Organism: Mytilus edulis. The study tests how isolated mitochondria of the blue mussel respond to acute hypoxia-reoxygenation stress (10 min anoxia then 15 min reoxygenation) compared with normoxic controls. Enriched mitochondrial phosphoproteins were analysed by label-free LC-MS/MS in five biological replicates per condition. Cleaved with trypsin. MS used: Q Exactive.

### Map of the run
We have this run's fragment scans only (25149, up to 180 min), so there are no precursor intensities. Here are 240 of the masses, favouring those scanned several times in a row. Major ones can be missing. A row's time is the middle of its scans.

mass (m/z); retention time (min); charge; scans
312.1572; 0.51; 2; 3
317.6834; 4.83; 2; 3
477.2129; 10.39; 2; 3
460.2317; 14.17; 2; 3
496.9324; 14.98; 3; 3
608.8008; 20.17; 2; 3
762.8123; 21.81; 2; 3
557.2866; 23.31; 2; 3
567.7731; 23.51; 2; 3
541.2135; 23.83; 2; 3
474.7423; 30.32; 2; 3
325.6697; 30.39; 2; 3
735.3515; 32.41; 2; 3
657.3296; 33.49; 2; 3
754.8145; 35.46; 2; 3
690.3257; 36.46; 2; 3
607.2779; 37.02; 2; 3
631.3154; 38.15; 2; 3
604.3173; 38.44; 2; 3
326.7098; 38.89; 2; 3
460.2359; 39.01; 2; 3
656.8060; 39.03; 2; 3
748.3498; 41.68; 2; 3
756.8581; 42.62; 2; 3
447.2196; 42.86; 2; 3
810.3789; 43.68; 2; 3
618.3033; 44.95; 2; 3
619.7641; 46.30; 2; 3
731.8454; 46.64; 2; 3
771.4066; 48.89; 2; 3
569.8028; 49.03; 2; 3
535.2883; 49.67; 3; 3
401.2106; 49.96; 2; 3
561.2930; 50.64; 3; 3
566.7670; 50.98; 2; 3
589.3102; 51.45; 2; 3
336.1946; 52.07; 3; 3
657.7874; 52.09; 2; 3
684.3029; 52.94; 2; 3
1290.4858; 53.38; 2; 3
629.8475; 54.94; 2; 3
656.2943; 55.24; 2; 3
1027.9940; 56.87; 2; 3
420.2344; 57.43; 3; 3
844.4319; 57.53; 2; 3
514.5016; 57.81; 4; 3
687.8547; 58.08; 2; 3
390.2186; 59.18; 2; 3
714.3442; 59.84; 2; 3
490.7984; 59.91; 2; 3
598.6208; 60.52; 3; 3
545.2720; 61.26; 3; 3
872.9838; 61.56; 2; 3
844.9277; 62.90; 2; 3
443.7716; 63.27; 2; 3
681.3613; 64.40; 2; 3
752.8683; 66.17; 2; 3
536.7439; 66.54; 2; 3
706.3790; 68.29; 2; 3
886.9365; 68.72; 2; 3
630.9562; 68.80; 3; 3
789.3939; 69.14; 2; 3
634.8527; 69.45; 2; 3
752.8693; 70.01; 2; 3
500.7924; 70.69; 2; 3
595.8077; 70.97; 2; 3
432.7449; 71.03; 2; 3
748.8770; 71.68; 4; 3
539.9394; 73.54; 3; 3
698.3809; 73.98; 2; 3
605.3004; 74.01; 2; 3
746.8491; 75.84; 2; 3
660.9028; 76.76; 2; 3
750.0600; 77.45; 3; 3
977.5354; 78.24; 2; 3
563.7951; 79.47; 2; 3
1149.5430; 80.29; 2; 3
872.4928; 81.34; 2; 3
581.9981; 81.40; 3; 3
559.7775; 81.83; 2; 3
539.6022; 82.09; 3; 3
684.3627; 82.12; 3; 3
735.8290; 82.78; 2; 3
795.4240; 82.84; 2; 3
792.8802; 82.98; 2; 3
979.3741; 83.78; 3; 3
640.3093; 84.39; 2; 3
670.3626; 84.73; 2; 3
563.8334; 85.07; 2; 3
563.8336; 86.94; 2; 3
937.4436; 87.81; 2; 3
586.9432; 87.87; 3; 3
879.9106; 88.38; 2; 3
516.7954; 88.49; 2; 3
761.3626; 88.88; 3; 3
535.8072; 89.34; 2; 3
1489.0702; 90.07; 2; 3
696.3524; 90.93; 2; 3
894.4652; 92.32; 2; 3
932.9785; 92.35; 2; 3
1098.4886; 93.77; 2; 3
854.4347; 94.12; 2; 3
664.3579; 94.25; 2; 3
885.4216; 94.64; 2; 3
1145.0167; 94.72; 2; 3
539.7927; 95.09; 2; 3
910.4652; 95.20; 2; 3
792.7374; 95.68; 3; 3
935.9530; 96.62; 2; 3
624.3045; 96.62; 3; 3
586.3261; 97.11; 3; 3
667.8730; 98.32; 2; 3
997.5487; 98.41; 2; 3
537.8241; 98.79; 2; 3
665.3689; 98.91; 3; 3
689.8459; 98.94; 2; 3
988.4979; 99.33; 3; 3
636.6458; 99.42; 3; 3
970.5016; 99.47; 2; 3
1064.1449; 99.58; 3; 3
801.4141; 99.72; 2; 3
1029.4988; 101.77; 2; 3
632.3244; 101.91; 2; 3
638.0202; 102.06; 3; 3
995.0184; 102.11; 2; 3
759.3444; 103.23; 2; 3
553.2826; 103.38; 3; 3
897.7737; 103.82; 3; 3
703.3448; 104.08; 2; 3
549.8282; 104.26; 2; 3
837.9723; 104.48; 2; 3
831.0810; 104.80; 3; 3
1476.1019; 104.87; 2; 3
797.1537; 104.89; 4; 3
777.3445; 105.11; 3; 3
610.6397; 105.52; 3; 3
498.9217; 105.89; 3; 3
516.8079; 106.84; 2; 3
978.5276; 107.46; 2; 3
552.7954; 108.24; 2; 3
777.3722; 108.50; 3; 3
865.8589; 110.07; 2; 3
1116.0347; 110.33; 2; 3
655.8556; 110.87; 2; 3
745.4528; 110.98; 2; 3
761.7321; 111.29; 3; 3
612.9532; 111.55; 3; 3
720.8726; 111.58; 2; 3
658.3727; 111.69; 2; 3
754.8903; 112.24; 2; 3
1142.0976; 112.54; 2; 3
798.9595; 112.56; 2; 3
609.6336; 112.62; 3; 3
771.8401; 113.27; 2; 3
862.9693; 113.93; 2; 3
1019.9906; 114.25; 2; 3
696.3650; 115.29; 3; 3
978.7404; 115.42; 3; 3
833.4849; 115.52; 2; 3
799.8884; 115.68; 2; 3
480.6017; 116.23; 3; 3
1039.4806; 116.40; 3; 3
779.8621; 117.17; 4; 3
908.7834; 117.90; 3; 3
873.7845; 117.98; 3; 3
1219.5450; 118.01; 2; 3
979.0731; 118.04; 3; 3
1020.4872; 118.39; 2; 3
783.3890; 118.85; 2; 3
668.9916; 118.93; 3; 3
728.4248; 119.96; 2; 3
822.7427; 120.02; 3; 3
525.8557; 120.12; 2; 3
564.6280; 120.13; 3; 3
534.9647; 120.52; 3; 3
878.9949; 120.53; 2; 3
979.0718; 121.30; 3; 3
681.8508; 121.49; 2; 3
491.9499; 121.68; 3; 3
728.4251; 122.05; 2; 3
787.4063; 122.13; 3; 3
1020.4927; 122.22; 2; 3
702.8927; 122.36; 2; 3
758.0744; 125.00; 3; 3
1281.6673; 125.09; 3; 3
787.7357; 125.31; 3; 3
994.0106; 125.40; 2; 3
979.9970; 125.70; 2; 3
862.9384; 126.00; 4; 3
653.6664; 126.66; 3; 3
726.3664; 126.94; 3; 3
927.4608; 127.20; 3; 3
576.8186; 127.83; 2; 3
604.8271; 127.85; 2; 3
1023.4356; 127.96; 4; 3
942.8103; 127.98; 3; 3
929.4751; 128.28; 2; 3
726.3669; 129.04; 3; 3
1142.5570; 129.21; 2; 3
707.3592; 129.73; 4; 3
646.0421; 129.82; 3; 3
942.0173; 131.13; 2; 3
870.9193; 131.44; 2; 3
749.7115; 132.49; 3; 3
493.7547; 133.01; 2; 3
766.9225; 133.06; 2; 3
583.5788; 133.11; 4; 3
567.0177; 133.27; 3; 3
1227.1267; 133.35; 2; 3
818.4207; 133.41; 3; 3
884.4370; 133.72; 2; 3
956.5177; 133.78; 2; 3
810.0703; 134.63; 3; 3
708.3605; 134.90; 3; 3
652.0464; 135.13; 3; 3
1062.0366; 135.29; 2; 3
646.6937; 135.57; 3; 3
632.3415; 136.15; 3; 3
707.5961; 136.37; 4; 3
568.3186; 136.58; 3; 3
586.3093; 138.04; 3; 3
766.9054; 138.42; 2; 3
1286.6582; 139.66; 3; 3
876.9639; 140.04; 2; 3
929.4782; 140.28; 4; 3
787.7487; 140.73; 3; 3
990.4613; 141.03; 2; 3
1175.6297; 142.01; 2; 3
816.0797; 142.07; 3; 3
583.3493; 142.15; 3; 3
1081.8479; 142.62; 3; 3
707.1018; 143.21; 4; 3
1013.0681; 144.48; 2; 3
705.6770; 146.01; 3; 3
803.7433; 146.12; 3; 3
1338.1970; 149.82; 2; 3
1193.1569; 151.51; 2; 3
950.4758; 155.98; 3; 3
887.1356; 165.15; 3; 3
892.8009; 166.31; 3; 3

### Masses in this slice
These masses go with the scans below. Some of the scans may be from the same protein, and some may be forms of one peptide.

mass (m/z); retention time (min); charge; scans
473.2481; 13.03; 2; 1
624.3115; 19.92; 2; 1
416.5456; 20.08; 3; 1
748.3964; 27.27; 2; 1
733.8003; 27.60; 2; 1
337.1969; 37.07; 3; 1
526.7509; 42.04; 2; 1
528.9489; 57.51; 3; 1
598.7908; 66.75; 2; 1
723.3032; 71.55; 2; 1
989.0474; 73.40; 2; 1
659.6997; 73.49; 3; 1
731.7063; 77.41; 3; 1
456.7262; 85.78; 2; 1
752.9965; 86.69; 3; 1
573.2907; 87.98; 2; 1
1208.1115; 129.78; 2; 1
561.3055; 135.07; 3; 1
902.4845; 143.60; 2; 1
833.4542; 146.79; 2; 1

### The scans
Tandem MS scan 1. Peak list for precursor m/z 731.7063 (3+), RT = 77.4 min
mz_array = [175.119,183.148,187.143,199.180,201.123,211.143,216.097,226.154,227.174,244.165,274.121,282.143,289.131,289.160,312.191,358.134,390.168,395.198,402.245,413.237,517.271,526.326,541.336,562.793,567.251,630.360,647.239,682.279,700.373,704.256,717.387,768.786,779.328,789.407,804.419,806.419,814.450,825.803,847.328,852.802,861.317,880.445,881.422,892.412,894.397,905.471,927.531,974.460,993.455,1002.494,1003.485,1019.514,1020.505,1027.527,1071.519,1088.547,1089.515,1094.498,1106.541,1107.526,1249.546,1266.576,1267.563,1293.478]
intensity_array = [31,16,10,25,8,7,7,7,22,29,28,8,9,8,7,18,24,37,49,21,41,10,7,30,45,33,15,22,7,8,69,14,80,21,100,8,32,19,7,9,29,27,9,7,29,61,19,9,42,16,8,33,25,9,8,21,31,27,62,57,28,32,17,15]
Likeliest peptide: LC(+57.02)KPTTLLC(+57.02)SNTSSLDINR [99%]
Fragment matches: y1 175.119; int LL-CO 199.180; int SL 201.123; int NT 216.097; int KP 226.154; int LL 227.174; b2 274.121; int C(+57.02)K 289.131; y2 289.160; y3 402.245; int PTTL 413.237; y4 517.271; int PTTLL 526.326; y5 630.360; y6 717.387; y7 804.419; b7 814.450; y8 905.471; b8 927.531; y9-NH3 1002.494; y9 1019.514; y10-NH3 1089.515; y10 1106.541; y11-NH3 1249.546; y11 1266.576

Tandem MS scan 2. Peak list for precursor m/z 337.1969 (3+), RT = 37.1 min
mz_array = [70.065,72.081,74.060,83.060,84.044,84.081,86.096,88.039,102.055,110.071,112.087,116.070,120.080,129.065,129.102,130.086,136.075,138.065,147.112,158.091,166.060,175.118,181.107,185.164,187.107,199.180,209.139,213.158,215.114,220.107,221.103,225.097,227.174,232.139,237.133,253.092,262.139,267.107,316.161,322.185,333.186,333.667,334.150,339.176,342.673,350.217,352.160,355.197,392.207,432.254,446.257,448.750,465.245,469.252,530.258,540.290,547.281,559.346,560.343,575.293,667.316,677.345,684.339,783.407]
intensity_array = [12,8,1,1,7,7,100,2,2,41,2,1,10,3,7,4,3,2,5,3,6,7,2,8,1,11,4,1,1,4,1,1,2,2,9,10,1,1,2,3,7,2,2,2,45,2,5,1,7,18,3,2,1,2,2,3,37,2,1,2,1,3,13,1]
Likeliest peptide: IIVHDVTGR [99%]
Fragment matches: Imm-V 72.081; Imm-T 74.060; Imm-L/I 86.096; Imm-D 88.039; Imm-H 110.071; Imm-R-NH3 112.087; y1-NH3 158.091; y1 175.118; int IV-CO 185.164; a2 199.180; int VH-CO 209.139; int IV 213.158; y2-NH3 215.114; int HD-CO 225.097; b2 227.174; y2 232.139; int VH 237.133; int HD 253.092; y3-NH3 316.161; y3 333.186; y6-H2O 2+ 333.667; y6 2+ 342.673; int IVH 350.217; int VHD 352.160; y7 2+ 392.207; y4 432.254; y8 2+ 448.750; int IVHD 465.245; y5-NH3 530.258; y5 547.281; y6-NH3 667.316; y6 684.339; y7 783.407

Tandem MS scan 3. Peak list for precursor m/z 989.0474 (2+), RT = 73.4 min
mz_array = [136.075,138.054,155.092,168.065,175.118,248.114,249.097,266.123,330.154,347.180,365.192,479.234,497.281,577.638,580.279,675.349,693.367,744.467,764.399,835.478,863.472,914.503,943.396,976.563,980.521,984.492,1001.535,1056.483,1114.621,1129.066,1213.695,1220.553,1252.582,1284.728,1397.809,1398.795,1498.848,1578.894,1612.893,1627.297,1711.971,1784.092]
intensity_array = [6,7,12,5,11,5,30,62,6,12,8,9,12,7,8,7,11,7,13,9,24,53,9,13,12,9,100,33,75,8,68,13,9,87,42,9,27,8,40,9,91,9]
Likeliest peptide: HQVNTLAVISPAGQVSSIR [99%]
Fragment matches: y1 175.118; b2-H2O 248.114; b2-NH3 249.097; b2 266.123; b3-H2O 347.180; b3 365.192; b4 479.234; b5 580.279; b6-H2O 675.349; b6 693.367; b7 764.399; a8 835.478; b8 863.472; y9 914.503; b9 976.563; precursor-NH3 2+ 980.521; y10-NH3 984.492; y10 1001.535; y11 1114.621; y12 1213.695; y13 1284.728; y14 1397.809; y15 1498.848; y16 1612.893; y17 1711.971

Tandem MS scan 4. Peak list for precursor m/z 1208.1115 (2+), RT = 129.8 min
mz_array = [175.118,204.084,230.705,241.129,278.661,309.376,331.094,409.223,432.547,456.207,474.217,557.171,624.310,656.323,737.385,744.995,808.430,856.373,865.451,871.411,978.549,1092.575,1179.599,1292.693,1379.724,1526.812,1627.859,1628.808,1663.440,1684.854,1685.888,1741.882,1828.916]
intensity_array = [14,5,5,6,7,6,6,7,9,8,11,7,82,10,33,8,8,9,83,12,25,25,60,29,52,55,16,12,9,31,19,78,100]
Likeliest peptide: LGTSDLSGGTFSLSNIGAIGGTYAR [99%]
Fragment matches: y1 175.118; y3 409.223; b5-H2O 456.207; b5 474.217; y6 624.310; b7-H2O 656.323; y7 737.385; y8 808.430; y9 865.451; b10-H2O 871.411; y10 978.549; y11 1092.575; y12 1179.599; y13 1292.693; y14 1379.724; y15 1526.812; y16 1627.859; y17 1684.854; y18 1741.882; y19 1828.916

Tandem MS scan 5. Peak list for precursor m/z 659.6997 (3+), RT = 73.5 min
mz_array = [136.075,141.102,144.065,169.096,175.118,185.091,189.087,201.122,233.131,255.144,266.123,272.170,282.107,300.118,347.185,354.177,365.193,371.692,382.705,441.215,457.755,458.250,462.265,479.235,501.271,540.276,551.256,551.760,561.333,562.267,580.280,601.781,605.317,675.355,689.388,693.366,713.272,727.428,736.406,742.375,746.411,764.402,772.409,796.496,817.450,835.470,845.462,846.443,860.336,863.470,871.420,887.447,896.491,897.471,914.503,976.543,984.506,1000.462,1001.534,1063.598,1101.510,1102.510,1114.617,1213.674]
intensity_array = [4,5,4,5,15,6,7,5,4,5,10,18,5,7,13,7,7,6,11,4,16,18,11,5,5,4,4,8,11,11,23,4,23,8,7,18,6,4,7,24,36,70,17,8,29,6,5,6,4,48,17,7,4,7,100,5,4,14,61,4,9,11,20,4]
The same neutral mass as scan 3, in a different charge state and at about the same time. Recurring here: that scan's b5, b6, b7, b8, y1, y9, y10 and y11.
Likeliest peptide: HQVNTLAVISPAGQVSSIR [99%]
Fragment matches: int PA-CO 141.102; int PA 169.096; y1 175.118; int SP 185.091; int IS 201.122; b2 266.123; b6 2+ 347.185; int PAGQ 354.177; b3 365.193; b7 2+ 382.705; y9 2+ 457.755; y4 462.265; b4 479.235; y10 2+ 501.271; int PAGQVS 540.276; y5 561.333; b5-H2O 562.267; b5 580.280; b6-H2O 675.355; y6 689.388; b6 693.366; a7 736.406; y7 746.411; b7 764.402; y8 817.450; a8 835.470; b8-NH3 846.443; b8 863.470; y9-H2O 896.491; y9-NH3 897.471; y9 914.503; y10-NH3 984.506; y10 1001.534; y11 1114.617

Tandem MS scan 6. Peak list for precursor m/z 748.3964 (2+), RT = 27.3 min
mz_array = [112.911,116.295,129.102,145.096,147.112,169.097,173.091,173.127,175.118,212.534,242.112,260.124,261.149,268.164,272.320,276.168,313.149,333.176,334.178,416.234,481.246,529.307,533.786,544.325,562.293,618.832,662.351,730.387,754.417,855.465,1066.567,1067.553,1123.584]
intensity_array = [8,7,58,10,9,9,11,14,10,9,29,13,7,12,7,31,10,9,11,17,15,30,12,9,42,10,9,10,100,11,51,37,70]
Likeliest peptide: TASLGPNTPQPEKR [99%]
Fragment matches: a2 145.096; b2 173.091; y1 175.118; b3-H2O 242.112; b3 260.124; int LGP 268.164; int PNT 313.149; y4 529.307; y9 2+ 533.786; y10 2+ 562.293; y11 2+ 618.832; y12 2+ 662.351; y6 754.417; y7 855.465; y9 1066.567; y10 1123.584

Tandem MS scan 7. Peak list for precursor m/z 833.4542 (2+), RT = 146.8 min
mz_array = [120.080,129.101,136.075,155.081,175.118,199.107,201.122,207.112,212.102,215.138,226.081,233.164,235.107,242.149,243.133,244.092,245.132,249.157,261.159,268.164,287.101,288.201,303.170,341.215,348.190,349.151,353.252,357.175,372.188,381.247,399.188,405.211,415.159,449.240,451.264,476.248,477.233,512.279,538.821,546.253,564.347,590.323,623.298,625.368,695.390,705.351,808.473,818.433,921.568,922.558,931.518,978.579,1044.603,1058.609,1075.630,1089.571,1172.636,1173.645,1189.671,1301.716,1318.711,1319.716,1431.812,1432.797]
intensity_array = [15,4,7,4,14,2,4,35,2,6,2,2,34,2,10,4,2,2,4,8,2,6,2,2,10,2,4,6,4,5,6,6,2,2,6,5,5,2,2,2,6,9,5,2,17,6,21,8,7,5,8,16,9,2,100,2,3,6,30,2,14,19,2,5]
Likeliest peptide: SFLENPGLIMLYLR [99%]
Fragment matches: Imm-F 120.080; Imm-Y 136.075; int PG 155.081; y1 175.118; a2 207.112; int NP 212.102; int LE-CO 215.138; int EN-H2O 226.081; int FL-CO 233.164; b2 235.107; int LE 243.133; int EN 244.092; int IM 245.132; int FL 261.159; int PGL 268.164; y2 288.201; b3 348.190; int LEN 357.175; int PGLI 381.247; a4 449.240; y3 451.264; b4 477.233; y4 564.347; int PGLIML 625.368; y5 695.390; y6 808.473; y8 978.579; y9-NH3 1058.609; y9 1075.630; y10-NH3 1172.636; y10 1189.671; y11 1318.711; y11 iso1 1319.716; y12 1431.812

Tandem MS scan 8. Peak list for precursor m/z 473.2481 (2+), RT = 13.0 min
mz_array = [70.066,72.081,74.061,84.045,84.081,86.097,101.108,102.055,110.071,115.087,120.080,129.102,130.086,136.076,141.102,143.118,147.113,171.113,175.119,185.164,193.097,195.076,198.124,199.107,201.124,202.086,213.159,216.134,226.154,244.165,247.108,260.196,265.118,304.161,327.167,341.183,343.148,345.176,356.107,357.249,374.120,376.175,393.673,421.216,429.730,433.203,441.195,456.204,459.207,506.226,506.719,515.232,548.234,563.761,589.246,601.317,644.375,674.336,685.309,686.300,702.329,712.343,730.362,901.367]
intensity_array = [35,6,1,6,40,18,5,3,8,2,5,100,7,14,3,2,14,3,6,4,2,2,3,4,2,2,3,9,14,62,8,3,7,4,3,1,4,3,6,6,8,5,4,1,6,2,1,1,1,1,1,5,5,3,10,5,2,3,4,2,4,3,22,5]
Likeliest peptide: SKEDEPLK [55%]; SKDEEPLK [20%]
The peaks leave doubt about the order of one residue pair.
Fragment matches, assuming the first: Imm-P 70.066; Imm-E-H2O 84.045; Imm-K-NH3 84.081; Imm-L/I 86.097; Imm-K 101.108; Imm-E 102.055; y1-H2O 129.102; y1-NH3 130.086; y1 147.113; b2-H2O 198.124; b2-NH3 199.107; b2 216.134; y2 260.196; b3-H2O 327.167; b3 345.176; int EDE-H2O 356.107; y3 357.249; int EDE 374.120; y7-NH3 2+ 421.216; y7 2+ 429.730; b5 589.246; y5 601.317; b6 686.300; y6 730.362

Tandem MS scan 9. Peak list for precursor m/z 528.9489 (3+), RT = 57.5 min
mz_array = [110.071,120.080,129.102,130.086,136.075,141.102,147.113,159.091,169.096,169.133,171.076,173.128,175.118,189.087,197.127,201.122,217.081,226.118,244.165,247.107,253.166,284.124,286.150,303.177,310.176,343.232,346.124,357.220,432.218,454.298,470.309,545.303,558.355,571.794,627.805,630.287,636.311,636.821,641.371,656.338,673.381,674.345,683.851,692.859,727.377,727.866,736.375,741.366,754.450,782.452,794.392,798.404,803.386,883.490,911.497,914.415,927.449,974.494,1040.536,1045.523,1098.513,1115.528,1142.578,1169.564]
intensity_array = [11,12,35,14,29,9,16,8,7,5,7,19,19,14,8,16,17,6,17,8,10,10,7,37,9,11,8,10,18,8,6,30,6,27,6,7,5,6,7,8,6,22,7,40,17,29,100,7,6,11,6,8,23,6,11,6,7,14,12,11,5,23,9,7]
Likeliest peptide: LSLRPSQEELEQR [99%]
Fragment matches: a2 173.128; y1 175.118; b2 201.122; y2-NH3 286.150; y2 303.177; y3 432.218; b4 470.309; y4 545.303; y10-NH3 2+ 627.805; y5-H2O 656.338; y5 674.345; y11-H2O 2+ 683.851; y11 2+ 692.859; y12-H2O 2+ 727.377; y12-NH3 2+ 727.866; y12 2+ 736.375; a7 754.450; b7 782.452; y6 803.386; b8 911.497; y7-NH3 914.415; b9 1040.536; y9-NH3 1098.513; y9 1115.528

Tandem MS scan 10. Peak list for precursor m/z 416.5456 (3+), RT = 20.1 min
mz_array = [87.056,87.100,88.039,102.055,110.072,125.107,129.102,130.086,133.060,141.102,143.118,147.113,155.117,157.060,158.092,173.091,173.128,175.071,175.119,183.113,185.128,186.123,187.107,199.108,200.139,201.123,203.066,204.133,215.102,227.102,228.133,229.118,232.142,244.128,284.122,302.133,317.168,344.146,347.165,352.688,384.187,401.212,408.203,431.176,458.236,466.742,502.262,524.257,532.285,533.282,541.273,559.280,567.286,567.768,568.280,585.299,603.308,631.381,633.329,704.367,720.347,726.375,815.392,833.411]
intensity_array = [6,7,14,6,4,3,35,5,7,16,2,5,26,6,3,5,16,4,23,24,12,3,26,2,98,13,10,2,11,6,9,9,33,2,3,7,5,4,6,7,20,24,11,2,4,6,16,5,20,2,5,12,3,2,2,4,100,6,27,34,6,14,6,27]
Likeliest peptide: LSDVEATGKDGR [99%]
Fragment matches: Imm-D 88.039; Imm-E 102.055; y1-NH3 158.092; a2 173.128; y1 175.119; b2-H2O 183.113; b2 201.123; y2 232.142; int SDV-H2O 284.122; int SDV 302.133; y6 2+ 317.168; int DVE 344.146; y3 347.165; y7 2+ 352.688; y8-H2O 2+ 408.203; int SDVE 431.176; y4-NH3 458.236; y9 2+ 466.742; y10 2+ 524.257; y5 532.285; y11 2+ 567.768; y6 633.329; y7 704.367; y8-H2O 815.392; y8 833.411

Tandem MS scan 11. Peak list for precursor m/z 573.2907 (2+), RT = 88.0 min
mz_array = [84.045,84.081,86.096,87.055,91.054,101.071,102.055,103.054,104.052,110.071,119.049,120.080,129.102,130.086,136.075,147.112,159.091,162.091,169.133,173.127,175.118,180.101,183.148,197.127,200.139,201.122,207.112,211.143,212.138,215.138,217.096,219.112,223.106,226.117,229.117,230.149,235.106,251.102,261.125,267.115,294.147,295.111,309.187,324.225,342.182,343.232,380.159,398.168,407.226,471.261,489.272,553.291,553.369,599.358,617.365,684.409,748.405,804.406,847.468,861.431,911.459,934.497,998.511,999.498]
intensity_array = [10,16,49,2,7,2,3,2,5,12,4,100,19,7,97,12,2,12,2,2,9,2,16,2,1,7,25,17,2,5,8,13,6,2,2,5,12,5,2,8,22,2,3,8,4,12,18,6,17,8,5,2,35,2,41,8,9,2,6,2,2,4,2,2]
Likeliest peptide: FSYMPIIM(+15.99)K [99%]
Fragment matches: Imm-K-NH3 84.081; Imm-L/I 86.096; Imm-M 104.052; Imm-F 120.080; y1-H2O 129.102; y1-NH3 130.086; Imm-Y 136.075; y1 147.112; int PI-CO 183.148; a2 207.112; int PI 211.143; b2-H2O 217.096; int SY-CO 223.106; y2-CH4SO 230.149; b2 235.106; int SY 251.102; int IM(+15.99) 261.125; int YM-CO 267.115; y2 294.147; int YM 295.111; y5 2+ 309.187; int PII 324.225; int MPI 342.182; y3-CH4SO 343.232; b3-H2O 380.159; b3 398.168; y3 407.226; int PIIM(+15.99) 471.261; y5-CH4SO 553.369; y5 617.365; y6-CH4SO 684.409; y6 748.405; y7-CH4SO 847.468; y7 911.459; y8-CH4SO 934.497

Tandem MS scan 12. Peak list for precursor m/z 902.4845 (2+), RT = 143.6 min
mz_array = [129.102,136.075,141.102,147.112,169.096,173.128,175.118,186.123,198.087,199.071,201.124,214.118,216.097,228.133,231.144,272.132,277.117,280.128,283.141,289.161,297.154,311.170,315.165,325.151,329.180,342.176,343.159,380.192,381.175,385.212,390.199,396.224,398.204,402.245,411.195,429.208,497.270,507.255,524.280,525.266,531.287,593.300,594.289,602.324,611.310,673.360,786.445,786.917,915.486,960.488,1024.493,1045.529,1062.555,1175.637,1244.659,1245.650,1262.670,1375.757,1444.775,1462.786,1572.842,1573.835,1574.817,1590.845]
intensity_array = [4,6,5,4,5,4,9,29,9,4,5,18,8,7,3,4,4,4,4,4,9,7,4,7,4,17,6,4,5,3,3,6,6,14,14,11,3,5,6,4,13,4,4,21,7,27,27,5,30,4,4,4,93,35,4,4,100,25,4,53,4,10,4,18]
Likeliest peptide: NVQSLSIFELAAELNR [99%]
Fragment matches: int SL-CO 173.128; y1 175.118; a2 186.123; int QS-H2O 198.087; int SL 201.124; b2 214.118; int QS 216.097; int VQ 228.133; y2-NH3 272.132; int FE 277.117; y2 289.161; int VQS-H2O 297.154; int QSL-H2O 311.170; int VQS 315.165; b3-NH3 325.151; int QSL 329.180; b3 342.176; int IFE 390.199; y3 402.245; b4-H2O 411.195; b4 429.208; b5-H2O 524.280; b5-NH3 525.266; y4 531.287; y5 602.324; b6-H2O 611.310; y6 673.360; y7 786.445; y14-H2O 2+ 786.917; y8 915.486; y9-NH3 1045.529; y9 1062.555; y10 1175.637; y11-H2O 1244.659; y11-NH3 1245.650; y11 1262.670; y12 1375.757; y13-H2O 1444.775; y13 1462.786; y14-H2O 1572.842; y14 1590.845

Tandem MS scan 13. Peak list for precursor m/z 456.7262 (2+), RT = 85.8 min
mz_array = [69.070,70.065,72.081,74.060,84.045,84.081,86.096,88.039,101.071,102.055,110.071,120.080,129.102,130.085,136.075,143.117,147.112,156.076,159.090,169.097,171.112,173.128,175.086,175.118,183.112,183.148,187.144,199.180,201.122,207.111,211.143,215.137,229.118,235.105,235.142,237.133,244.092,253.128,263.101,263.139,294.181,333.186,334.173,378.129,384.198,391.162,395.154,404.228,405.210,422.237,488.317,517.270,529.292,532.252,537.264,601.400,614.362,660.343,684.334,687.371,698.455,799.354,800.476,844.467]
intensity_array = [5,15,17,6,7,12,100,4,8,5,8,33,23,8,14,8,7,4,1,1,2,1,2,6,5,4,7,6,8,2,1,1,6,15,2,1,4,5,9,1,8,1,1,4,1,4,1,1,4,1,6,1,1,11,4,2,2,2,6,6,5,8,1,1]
Likeliest peptide: IDFDQFK [99%]
Fragment matches: Imm-Q-NH3 84.045; Imm-K-NH3 84.081; Imm-L/I 86.096; Imm-D 88.039; Imm-Q 101.071; Imm-F 120.080; y1-H2O 129.102; y1-NH3 130.085; y1 147.112; a2 201.122; b2 229.118; int DF-CO 235.105; int DQ 244.092; int DF 263.101; y2 294.181; int DFD 378.129; int FDQ 391.162; y3-H2O 404.228; y3-NH3 405.210; y3 422.237; y4 537.264; y5 684.334; y6 799.354

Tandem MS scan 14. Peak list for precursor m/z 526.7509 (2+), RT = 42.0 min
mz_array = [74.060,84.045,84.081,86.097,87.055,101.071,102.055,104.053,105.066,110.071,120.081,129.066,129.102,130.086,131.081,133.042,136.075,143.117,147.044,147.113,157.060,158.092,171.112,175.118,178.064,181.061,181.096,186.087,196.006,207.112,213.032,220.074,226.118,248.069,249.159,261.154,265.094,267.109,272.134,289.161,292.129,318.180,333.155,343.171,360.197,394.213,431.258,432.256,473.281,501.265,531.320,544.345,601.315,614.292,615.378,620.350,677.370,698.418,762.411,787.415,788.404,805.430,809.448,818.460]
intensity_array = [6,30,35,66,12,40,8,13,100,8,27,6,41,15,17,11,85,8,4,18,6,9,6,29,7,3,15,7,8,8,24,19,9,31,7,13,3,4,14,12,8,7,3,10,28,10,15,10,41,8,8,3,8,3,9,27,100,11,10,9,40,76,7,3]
Likeliest peptide: SC(+57.02)QGFLANR [99%]
Fragment matches: Imm-Q-NH3 84.045; Imm-L/I 86.097; Imm-N 87.055; Imm-Q 101.071; Imm-F 120.081; Imm-C(cam) 133.042; y1-NH3 158.092; y1 175.118; int QG 186.087; a2 220.074; b2 248.069; y2-NH3 272.134; y2 289.161; int GFL 318.180; int QGF 333.155; y3-NH3 343.171; y3 360.197; y4 473.281; y5 620.350; y6 677.370; y7-NH3 788.404; y7 805.430

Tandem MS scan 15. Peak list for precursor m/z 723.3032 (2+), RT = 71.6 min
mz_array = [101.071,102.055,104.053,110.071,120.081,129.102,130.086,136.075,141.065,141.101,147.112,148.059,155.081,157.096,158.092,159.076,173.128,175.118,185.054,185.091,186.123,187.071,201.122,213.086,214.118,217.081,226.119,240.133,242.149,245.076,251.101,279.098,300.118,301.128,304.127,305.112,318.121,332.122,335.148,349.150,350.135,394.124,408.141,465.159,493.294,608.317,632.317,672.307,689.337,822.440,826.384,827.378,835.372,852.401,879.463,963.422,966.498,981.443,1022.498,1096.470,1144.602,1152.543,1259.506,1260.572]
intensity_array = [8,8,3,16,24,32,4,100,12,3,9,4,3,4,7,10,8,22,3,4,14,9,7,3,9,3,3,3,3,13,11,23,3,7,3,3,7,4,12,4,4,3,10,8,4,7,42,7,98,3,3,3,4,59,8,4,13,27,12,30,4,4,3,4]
Likeliest peptide: ADYDEYGPSIC(+57.02)R [99%]
Fragment matches: Imm-E 102.055; Imm-Y 136.075; int GP 155.081; int PS-CO 157.096; y1-NH3 158.092; a2 159.076; int SI-CO 173.128; y1 175.118; int PS 185.091; b2 187.071; int SI 201.122; int DE-CO 217.081; int DE 245.076; int DY-CO 251.101; int DY 279.098; y2-NH3 318.121; b3-H2O 332.122; y2 335.148; b3 350.135; int DYD 394.124; int YDE 408.141; b4 465.159; y5 632.317; y6-NH3 672.307; y6 689.337; y7-NH3 835.372; y7 852.401; y8 981.443; y9 1096.470

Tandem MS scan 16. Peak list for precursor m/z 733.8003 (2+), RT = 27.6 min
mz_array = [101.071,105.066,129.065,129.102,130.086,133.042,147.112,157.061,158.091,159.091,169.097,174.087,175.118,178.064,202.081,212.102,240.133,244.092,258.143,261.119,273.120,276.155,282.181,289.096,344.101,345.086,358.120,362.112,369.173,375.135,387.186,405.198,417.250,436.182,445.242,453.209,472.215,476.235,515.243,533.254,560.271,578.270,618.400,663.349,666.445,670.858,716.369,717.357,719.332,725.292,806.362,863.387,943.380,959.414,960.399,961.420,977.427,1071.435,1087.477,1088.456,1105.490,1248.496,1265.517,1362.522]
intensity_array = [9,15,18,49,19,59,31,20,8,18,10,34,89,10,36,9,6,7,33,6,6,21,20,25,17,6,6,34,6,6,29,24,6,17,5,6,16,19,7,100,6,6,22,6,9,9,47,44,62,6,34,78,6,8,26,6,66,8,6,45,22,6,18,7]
Likeliest peptide: NSC(+57.02)QNGSWGAEEK [99%]
Fragment matches: Imm-Q 101.071; int GA 129.065; y1-H2O 129.102; y1-NH3 130.086; Imm-C(cam) 133.042; y1 147.112; Imm-W 159.091; a2 174.087; b2 202.081; y2-H2O 258.143; y2 276.155; int C(+57.02)Q 289.096; b3-H2O 344.101; b3-NH3 345.086; b3 362.112; y3-H2O 387.186; y3 405.198; y4 476.235; y5-H2O 515.243; y5 533.254; y6 719.332; precursor-NH3 2+ 725.292; y7 806.362; y8 863.387; y9-H2O 959.414; y9-NH3 960.399; y9 977.427; y10-H2O 1087.477; y10-NH3 1088.456; y10 1105.490; y11-NH3 1248.496; y11 1265.517

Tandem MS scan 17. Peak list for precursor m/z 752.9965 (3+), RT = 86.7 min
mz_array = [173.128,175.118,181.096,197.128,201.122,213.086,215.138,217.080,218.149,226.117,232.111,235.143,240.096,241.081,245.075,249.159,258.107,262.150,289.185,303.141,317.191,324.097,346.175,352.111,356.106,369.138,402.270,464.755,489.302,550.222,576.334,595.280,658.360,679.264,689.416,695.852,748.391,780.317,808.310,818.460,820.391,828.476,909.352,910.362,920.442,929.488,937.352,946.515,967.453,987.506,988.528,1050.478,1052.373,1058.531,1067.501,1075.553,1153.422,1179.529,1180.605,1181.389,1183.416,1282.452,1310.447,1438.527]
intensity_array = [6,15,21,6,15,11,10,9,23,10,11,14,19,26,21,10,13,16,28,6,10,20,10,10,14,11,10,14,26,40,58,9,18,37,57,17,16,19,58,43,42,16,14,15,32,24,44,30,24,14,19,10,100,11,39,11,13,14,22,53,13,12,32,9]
Likeliest peptide: YRDDEEEDEEQELSSLAAK via the M+1 peak [99%]
Fragment matches: y2-NH3 201.122; int DE-CO 217.080; y2 218.149; int EQ-H2O 240.096; int DE 245.075; int EQ 258.107; y3 289.185; b2-NH3 303.141; y4 402.270; y9-H2O 2+ 464.755; y5 489.302; b4 550.222; y6 576.334; b5 679.264; y7 689.416; a6 780.317; b6 808.310; y8 818.460; a7 909.352; a7 iso1 910.362; y9-NH3 929.488; b7 937.352; y9 946.515; b8 1052.373; y10-NH3 1058.531; y10 1075.553; b10 1310.447; b11 1438.527

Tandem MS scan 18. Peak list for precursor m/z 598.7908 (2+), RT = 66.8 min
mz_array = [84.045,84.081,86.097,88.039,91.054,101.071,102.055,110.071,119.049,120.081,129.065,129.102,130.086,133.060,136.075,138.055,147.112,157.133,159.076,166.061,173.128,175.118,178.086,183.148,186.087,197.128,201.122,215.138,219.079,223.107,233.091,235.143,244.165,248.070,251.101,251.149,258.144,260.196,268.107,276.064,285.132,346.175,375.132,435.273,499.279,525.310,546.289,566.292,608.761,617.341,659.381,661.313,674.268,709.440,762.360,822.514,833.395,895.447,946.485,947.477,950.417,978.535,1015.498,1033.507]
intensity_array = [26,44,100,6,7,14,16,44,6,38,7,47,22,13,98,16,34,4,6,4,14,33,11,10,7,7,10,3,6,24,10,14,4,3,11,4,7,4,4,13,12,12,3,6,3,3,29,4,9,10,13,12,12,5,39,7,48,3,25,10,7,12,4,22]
Likeliest peptide: YSLATDEIER [99%]
Fragment matches: Imm-E-H2O 84.045; Imm-L/I 86.097; Imm-D 88.039; Imm-E 102.055; Imm-Y 136.075; int SL-CO 173.128; y1 175.118; int SL 201.122; a2 223.107; b2-H2O 233.091; b2 251.101; b3-H2O 346.175; y4 546.289; y5 661.313; y6 762.360; y7 833.395; y8 946.485; y9-H2O 1015.498; y9 1033.507

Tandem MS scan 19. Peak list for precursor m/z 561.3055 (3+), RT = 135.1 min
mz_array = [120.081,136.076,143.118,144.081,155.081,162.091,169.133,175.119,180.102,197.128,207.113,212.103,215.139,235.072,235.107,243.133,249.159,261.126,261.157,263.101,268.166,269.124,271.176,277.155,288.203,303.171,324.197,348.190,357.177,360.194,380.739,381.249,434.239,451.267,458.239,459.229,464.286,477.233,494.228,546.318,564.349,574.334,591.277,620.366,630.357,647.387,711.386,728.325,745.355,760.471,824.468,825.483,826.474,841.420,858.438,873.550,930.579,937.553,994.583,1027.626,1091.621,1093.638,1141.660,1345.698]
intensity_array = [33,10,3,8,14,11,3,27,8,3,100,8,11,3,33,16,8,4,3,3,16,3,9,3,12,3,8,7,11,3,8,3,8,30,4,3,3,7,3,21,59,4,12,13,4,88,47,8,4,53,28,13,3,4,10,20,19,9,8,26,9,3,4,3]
Relative to scan 7, the neutral mass is about 16.00 Da heavier. The peaks in common include scan 7's b2, b3, b4, y1, y2, y3 and y4. Shifted by that mass: scan 7's y5 to 711.386, y6 to 824.468, y8 to 994.583, y9 to 1091.621.
Likeliest peptide: SFLENPGLIM(+15.99)LYLR [99%]
Fragment matches: Imm-F 120.081; Imm-Y 136.076; int PG 155.081; y1 175.119; a2 207.113; int NP 212.103; int LE-CO 215.139; b2 235.107; int LE 243.133; int LY-CO 249.159; int IM(+15.99) 261.126; int FL 261.157; int PGL 268.166; int NPG 269.124; y2-NH3 271.176; int LY 277.155; y2 288.203; b3 348.190; int LEN 357.177; int PGLI 381.249; y3-NH3 434.239; y3 451.267; b4-H2O 459.229; b4 477.233; y9 2+ 546.318; y4 564.349; b5 591.277; y5-CH4SO 647.387; y5 711.386; b7-NH3 728.325; b7 745.355; y6-CH4SO 760.471; y6 824.468; b8 858.438; y7-CH4SO 873.550; y8-CH4SO 930.579; y7 937.553; y8 994.583; y9-CH4SO 1027.626; y9 1091.621

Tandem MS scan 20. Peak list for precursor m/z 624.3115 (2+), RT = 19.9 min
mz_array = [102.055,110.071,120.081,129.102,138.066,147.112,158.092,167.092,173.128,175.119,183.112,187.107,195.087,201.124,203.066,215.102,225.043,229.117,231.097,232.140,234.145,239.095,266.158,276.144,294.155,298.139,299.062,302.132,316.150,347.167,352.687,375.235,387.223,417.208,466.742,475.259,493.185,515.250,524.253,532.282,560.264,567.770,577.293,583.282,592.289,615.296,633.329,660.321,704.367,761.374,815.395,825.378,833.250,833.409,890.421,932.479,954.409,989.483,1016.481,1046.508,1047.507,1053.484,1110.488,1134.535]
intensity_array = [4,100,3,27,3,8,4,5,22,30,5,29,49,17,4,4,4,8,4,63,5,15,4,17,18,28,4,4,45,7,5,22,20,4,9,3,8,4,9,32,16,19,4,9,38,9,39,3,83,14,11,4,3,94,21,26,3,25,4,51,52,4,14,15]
Same neutral mass as scan 10, in a different charge state and at about the same time. Shared peaks include scan 10's y5, y6, y7, y7 2+, y8, y9 2+, y10 2+ and y11 2+.
Likeliest peptide: LSDVEATGKDGR [99%]
Fragment matches: Imm-E 102.055; y1-NH3 158.092; a2 173.128; y1 175.119; b2-H2O 183.112; int DV-CO 187.107; b2 201.124; int SD 203.066; int DV 215.102; int VE 229.117; y2 232.140; b3-H2O 298.139; int SDV 302.132; b3 316.150; y3 347.167; y7 2+ 352.687; y8 2+ 417.208; y9 2+ 466.742; y4 475.259; y10 2+ 524.253; y5 532.282; y11 2+ 567.770; b6 615.296; y6 633.329; y7 704.367; y8-H2O 815.395; y8 833.409; y9 932.479; b10 1016.481; y10 1047.507; y11 1134.535

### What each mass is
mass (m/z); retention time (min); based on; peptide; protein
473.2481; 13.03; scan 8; SKEDEPLK (uncertain); -
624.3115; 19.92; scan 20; LSDVEATGKDGR; Dihydrolipoamide acetyltransferase component of pyruvate dehydrogenase complex (A0A8S3TA35)
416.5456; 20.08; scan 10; LSDVEATGKDGR; Dihydrolipoamide acetyltransferase component of pyruvate dehydrogenase complex (A0A8S3TA35)
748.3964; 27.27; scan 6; TASLGPNTPQPEKR; Phosphatase and actin regulator (A0A8S3Q2Z7)
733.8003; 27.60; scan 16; NSC(+57.02)QNGSWGAEEK; Galectin (A0A8S3UEL1)
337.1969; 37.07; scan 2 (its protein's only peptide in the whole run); IIVHDVTGR; Uncharacterized protein (A0A8S3Q6Z5) (rests on one peptide)
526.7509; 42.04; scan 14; SC(+57.02)QGFLANR; Peroxisomal bifunctional enzyme (A0A8S3QAR5)
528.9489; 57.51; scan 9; LSLRPSQEELEQR; Phosphatase and actin regulator (A0A8S3Q2Z7)
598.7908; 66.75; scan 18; YSLATDEIER; TBC1D8_9 (A0A8S3SZ06)
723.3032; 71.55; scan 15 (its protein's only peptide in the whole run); ADYDEYGPSIC(+57.02)R; DNA2 (A0A8S3QMW3) (rests on one peptide)
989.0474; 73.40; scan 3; HQVNTLAVISPAGQVSSIR; Galectin (A0A8S3UEL1)
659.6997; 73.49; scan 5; HQVNTLAVISPAGQVSSIR; Galectin (A0A8S3UEL1)
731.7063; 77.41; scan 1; LC(+57.02)KPTTLLC(+57.02)SNTSSLDINR; Peroxisomal bifunctional enzyme (A0A8S3QAR5)
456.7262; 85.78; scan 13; IDFDQFK; TBC1D8_9 (A0A8S3SZ06)
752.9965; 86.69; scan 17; YRDDEEEDEEQELSSLAAK via the M+1 peak; Phosphatase and actin regulator (A0A8S3Q2Z7)
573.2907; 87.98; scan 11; FSYMPIIM(+15.99)K; Dihydrolipoamide acetyltransferase component of pyruvate dehydrogenase complex (A0A8S3TA35)
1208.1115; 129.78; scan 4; LGTSDLSGGTFSLSNIGAIGGTYAR; Dihydrolipoamide acetyltransferase component of pyruvate dehydrogenase complex (A0A8S3TA35)
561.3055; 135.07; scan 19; SFLENPGLIM(+15.99)LYLR; Dihydrolipoamide acetyltransferase component of pyruvate dehydrogenase complex (A0A8S3TA35)
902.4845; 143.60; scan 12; NVQSLSIFELAAELNR; Dihydrolipoamide acetyltransferase component of pyruvate dehydrogenase complex (A0A8S3TA35)
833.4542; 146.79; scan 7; SFLENPGLIMLYLR; Dihydrolipoamide acetyltransferase component of pyruvate dehydrogenase complex (A0A8S3TA35)

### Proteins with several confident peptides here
- Scans 1 and 14: 2 peptides of Peroxisomal bifunctional enzyme (MEDL_8554, A0A8S3QAR5). These scans cover residues 398-416 and 474-482 of its 717 residues.
- Scans 3, 5 and 16: 2 peptides of Galectin (MEDL_52989, A0A8S3UEL1). These scans cover residues 127-145 and 283-295 of its 357 residues.
- Scans 4, 7, 10, 11, 12, 19 and 20: 5 peptides of Dihydrolipoamide acetyltransferase component of pyruvate dehydrogenase complex (MEDL_43426, A0A8S3TA35). These scans cover residues 193-204, 316-324, 372-387, 397-421 and 480-493 of its 493 residues.
- Scans 6, 9 and 17: 3 peptides of Phosphatase and actin regulator (MEDL_6413, A0A8S3Q2Z7). These scans cover residues 59-72, 423-441 and 490-502 of its 603 residues.
- Scans 13 and 18: 2 peptides of TBC1D8_9 (MEDL_35281, A0A8S3SZ06). These scans cover residues 528-537 and 849-855 of its 1288 residues.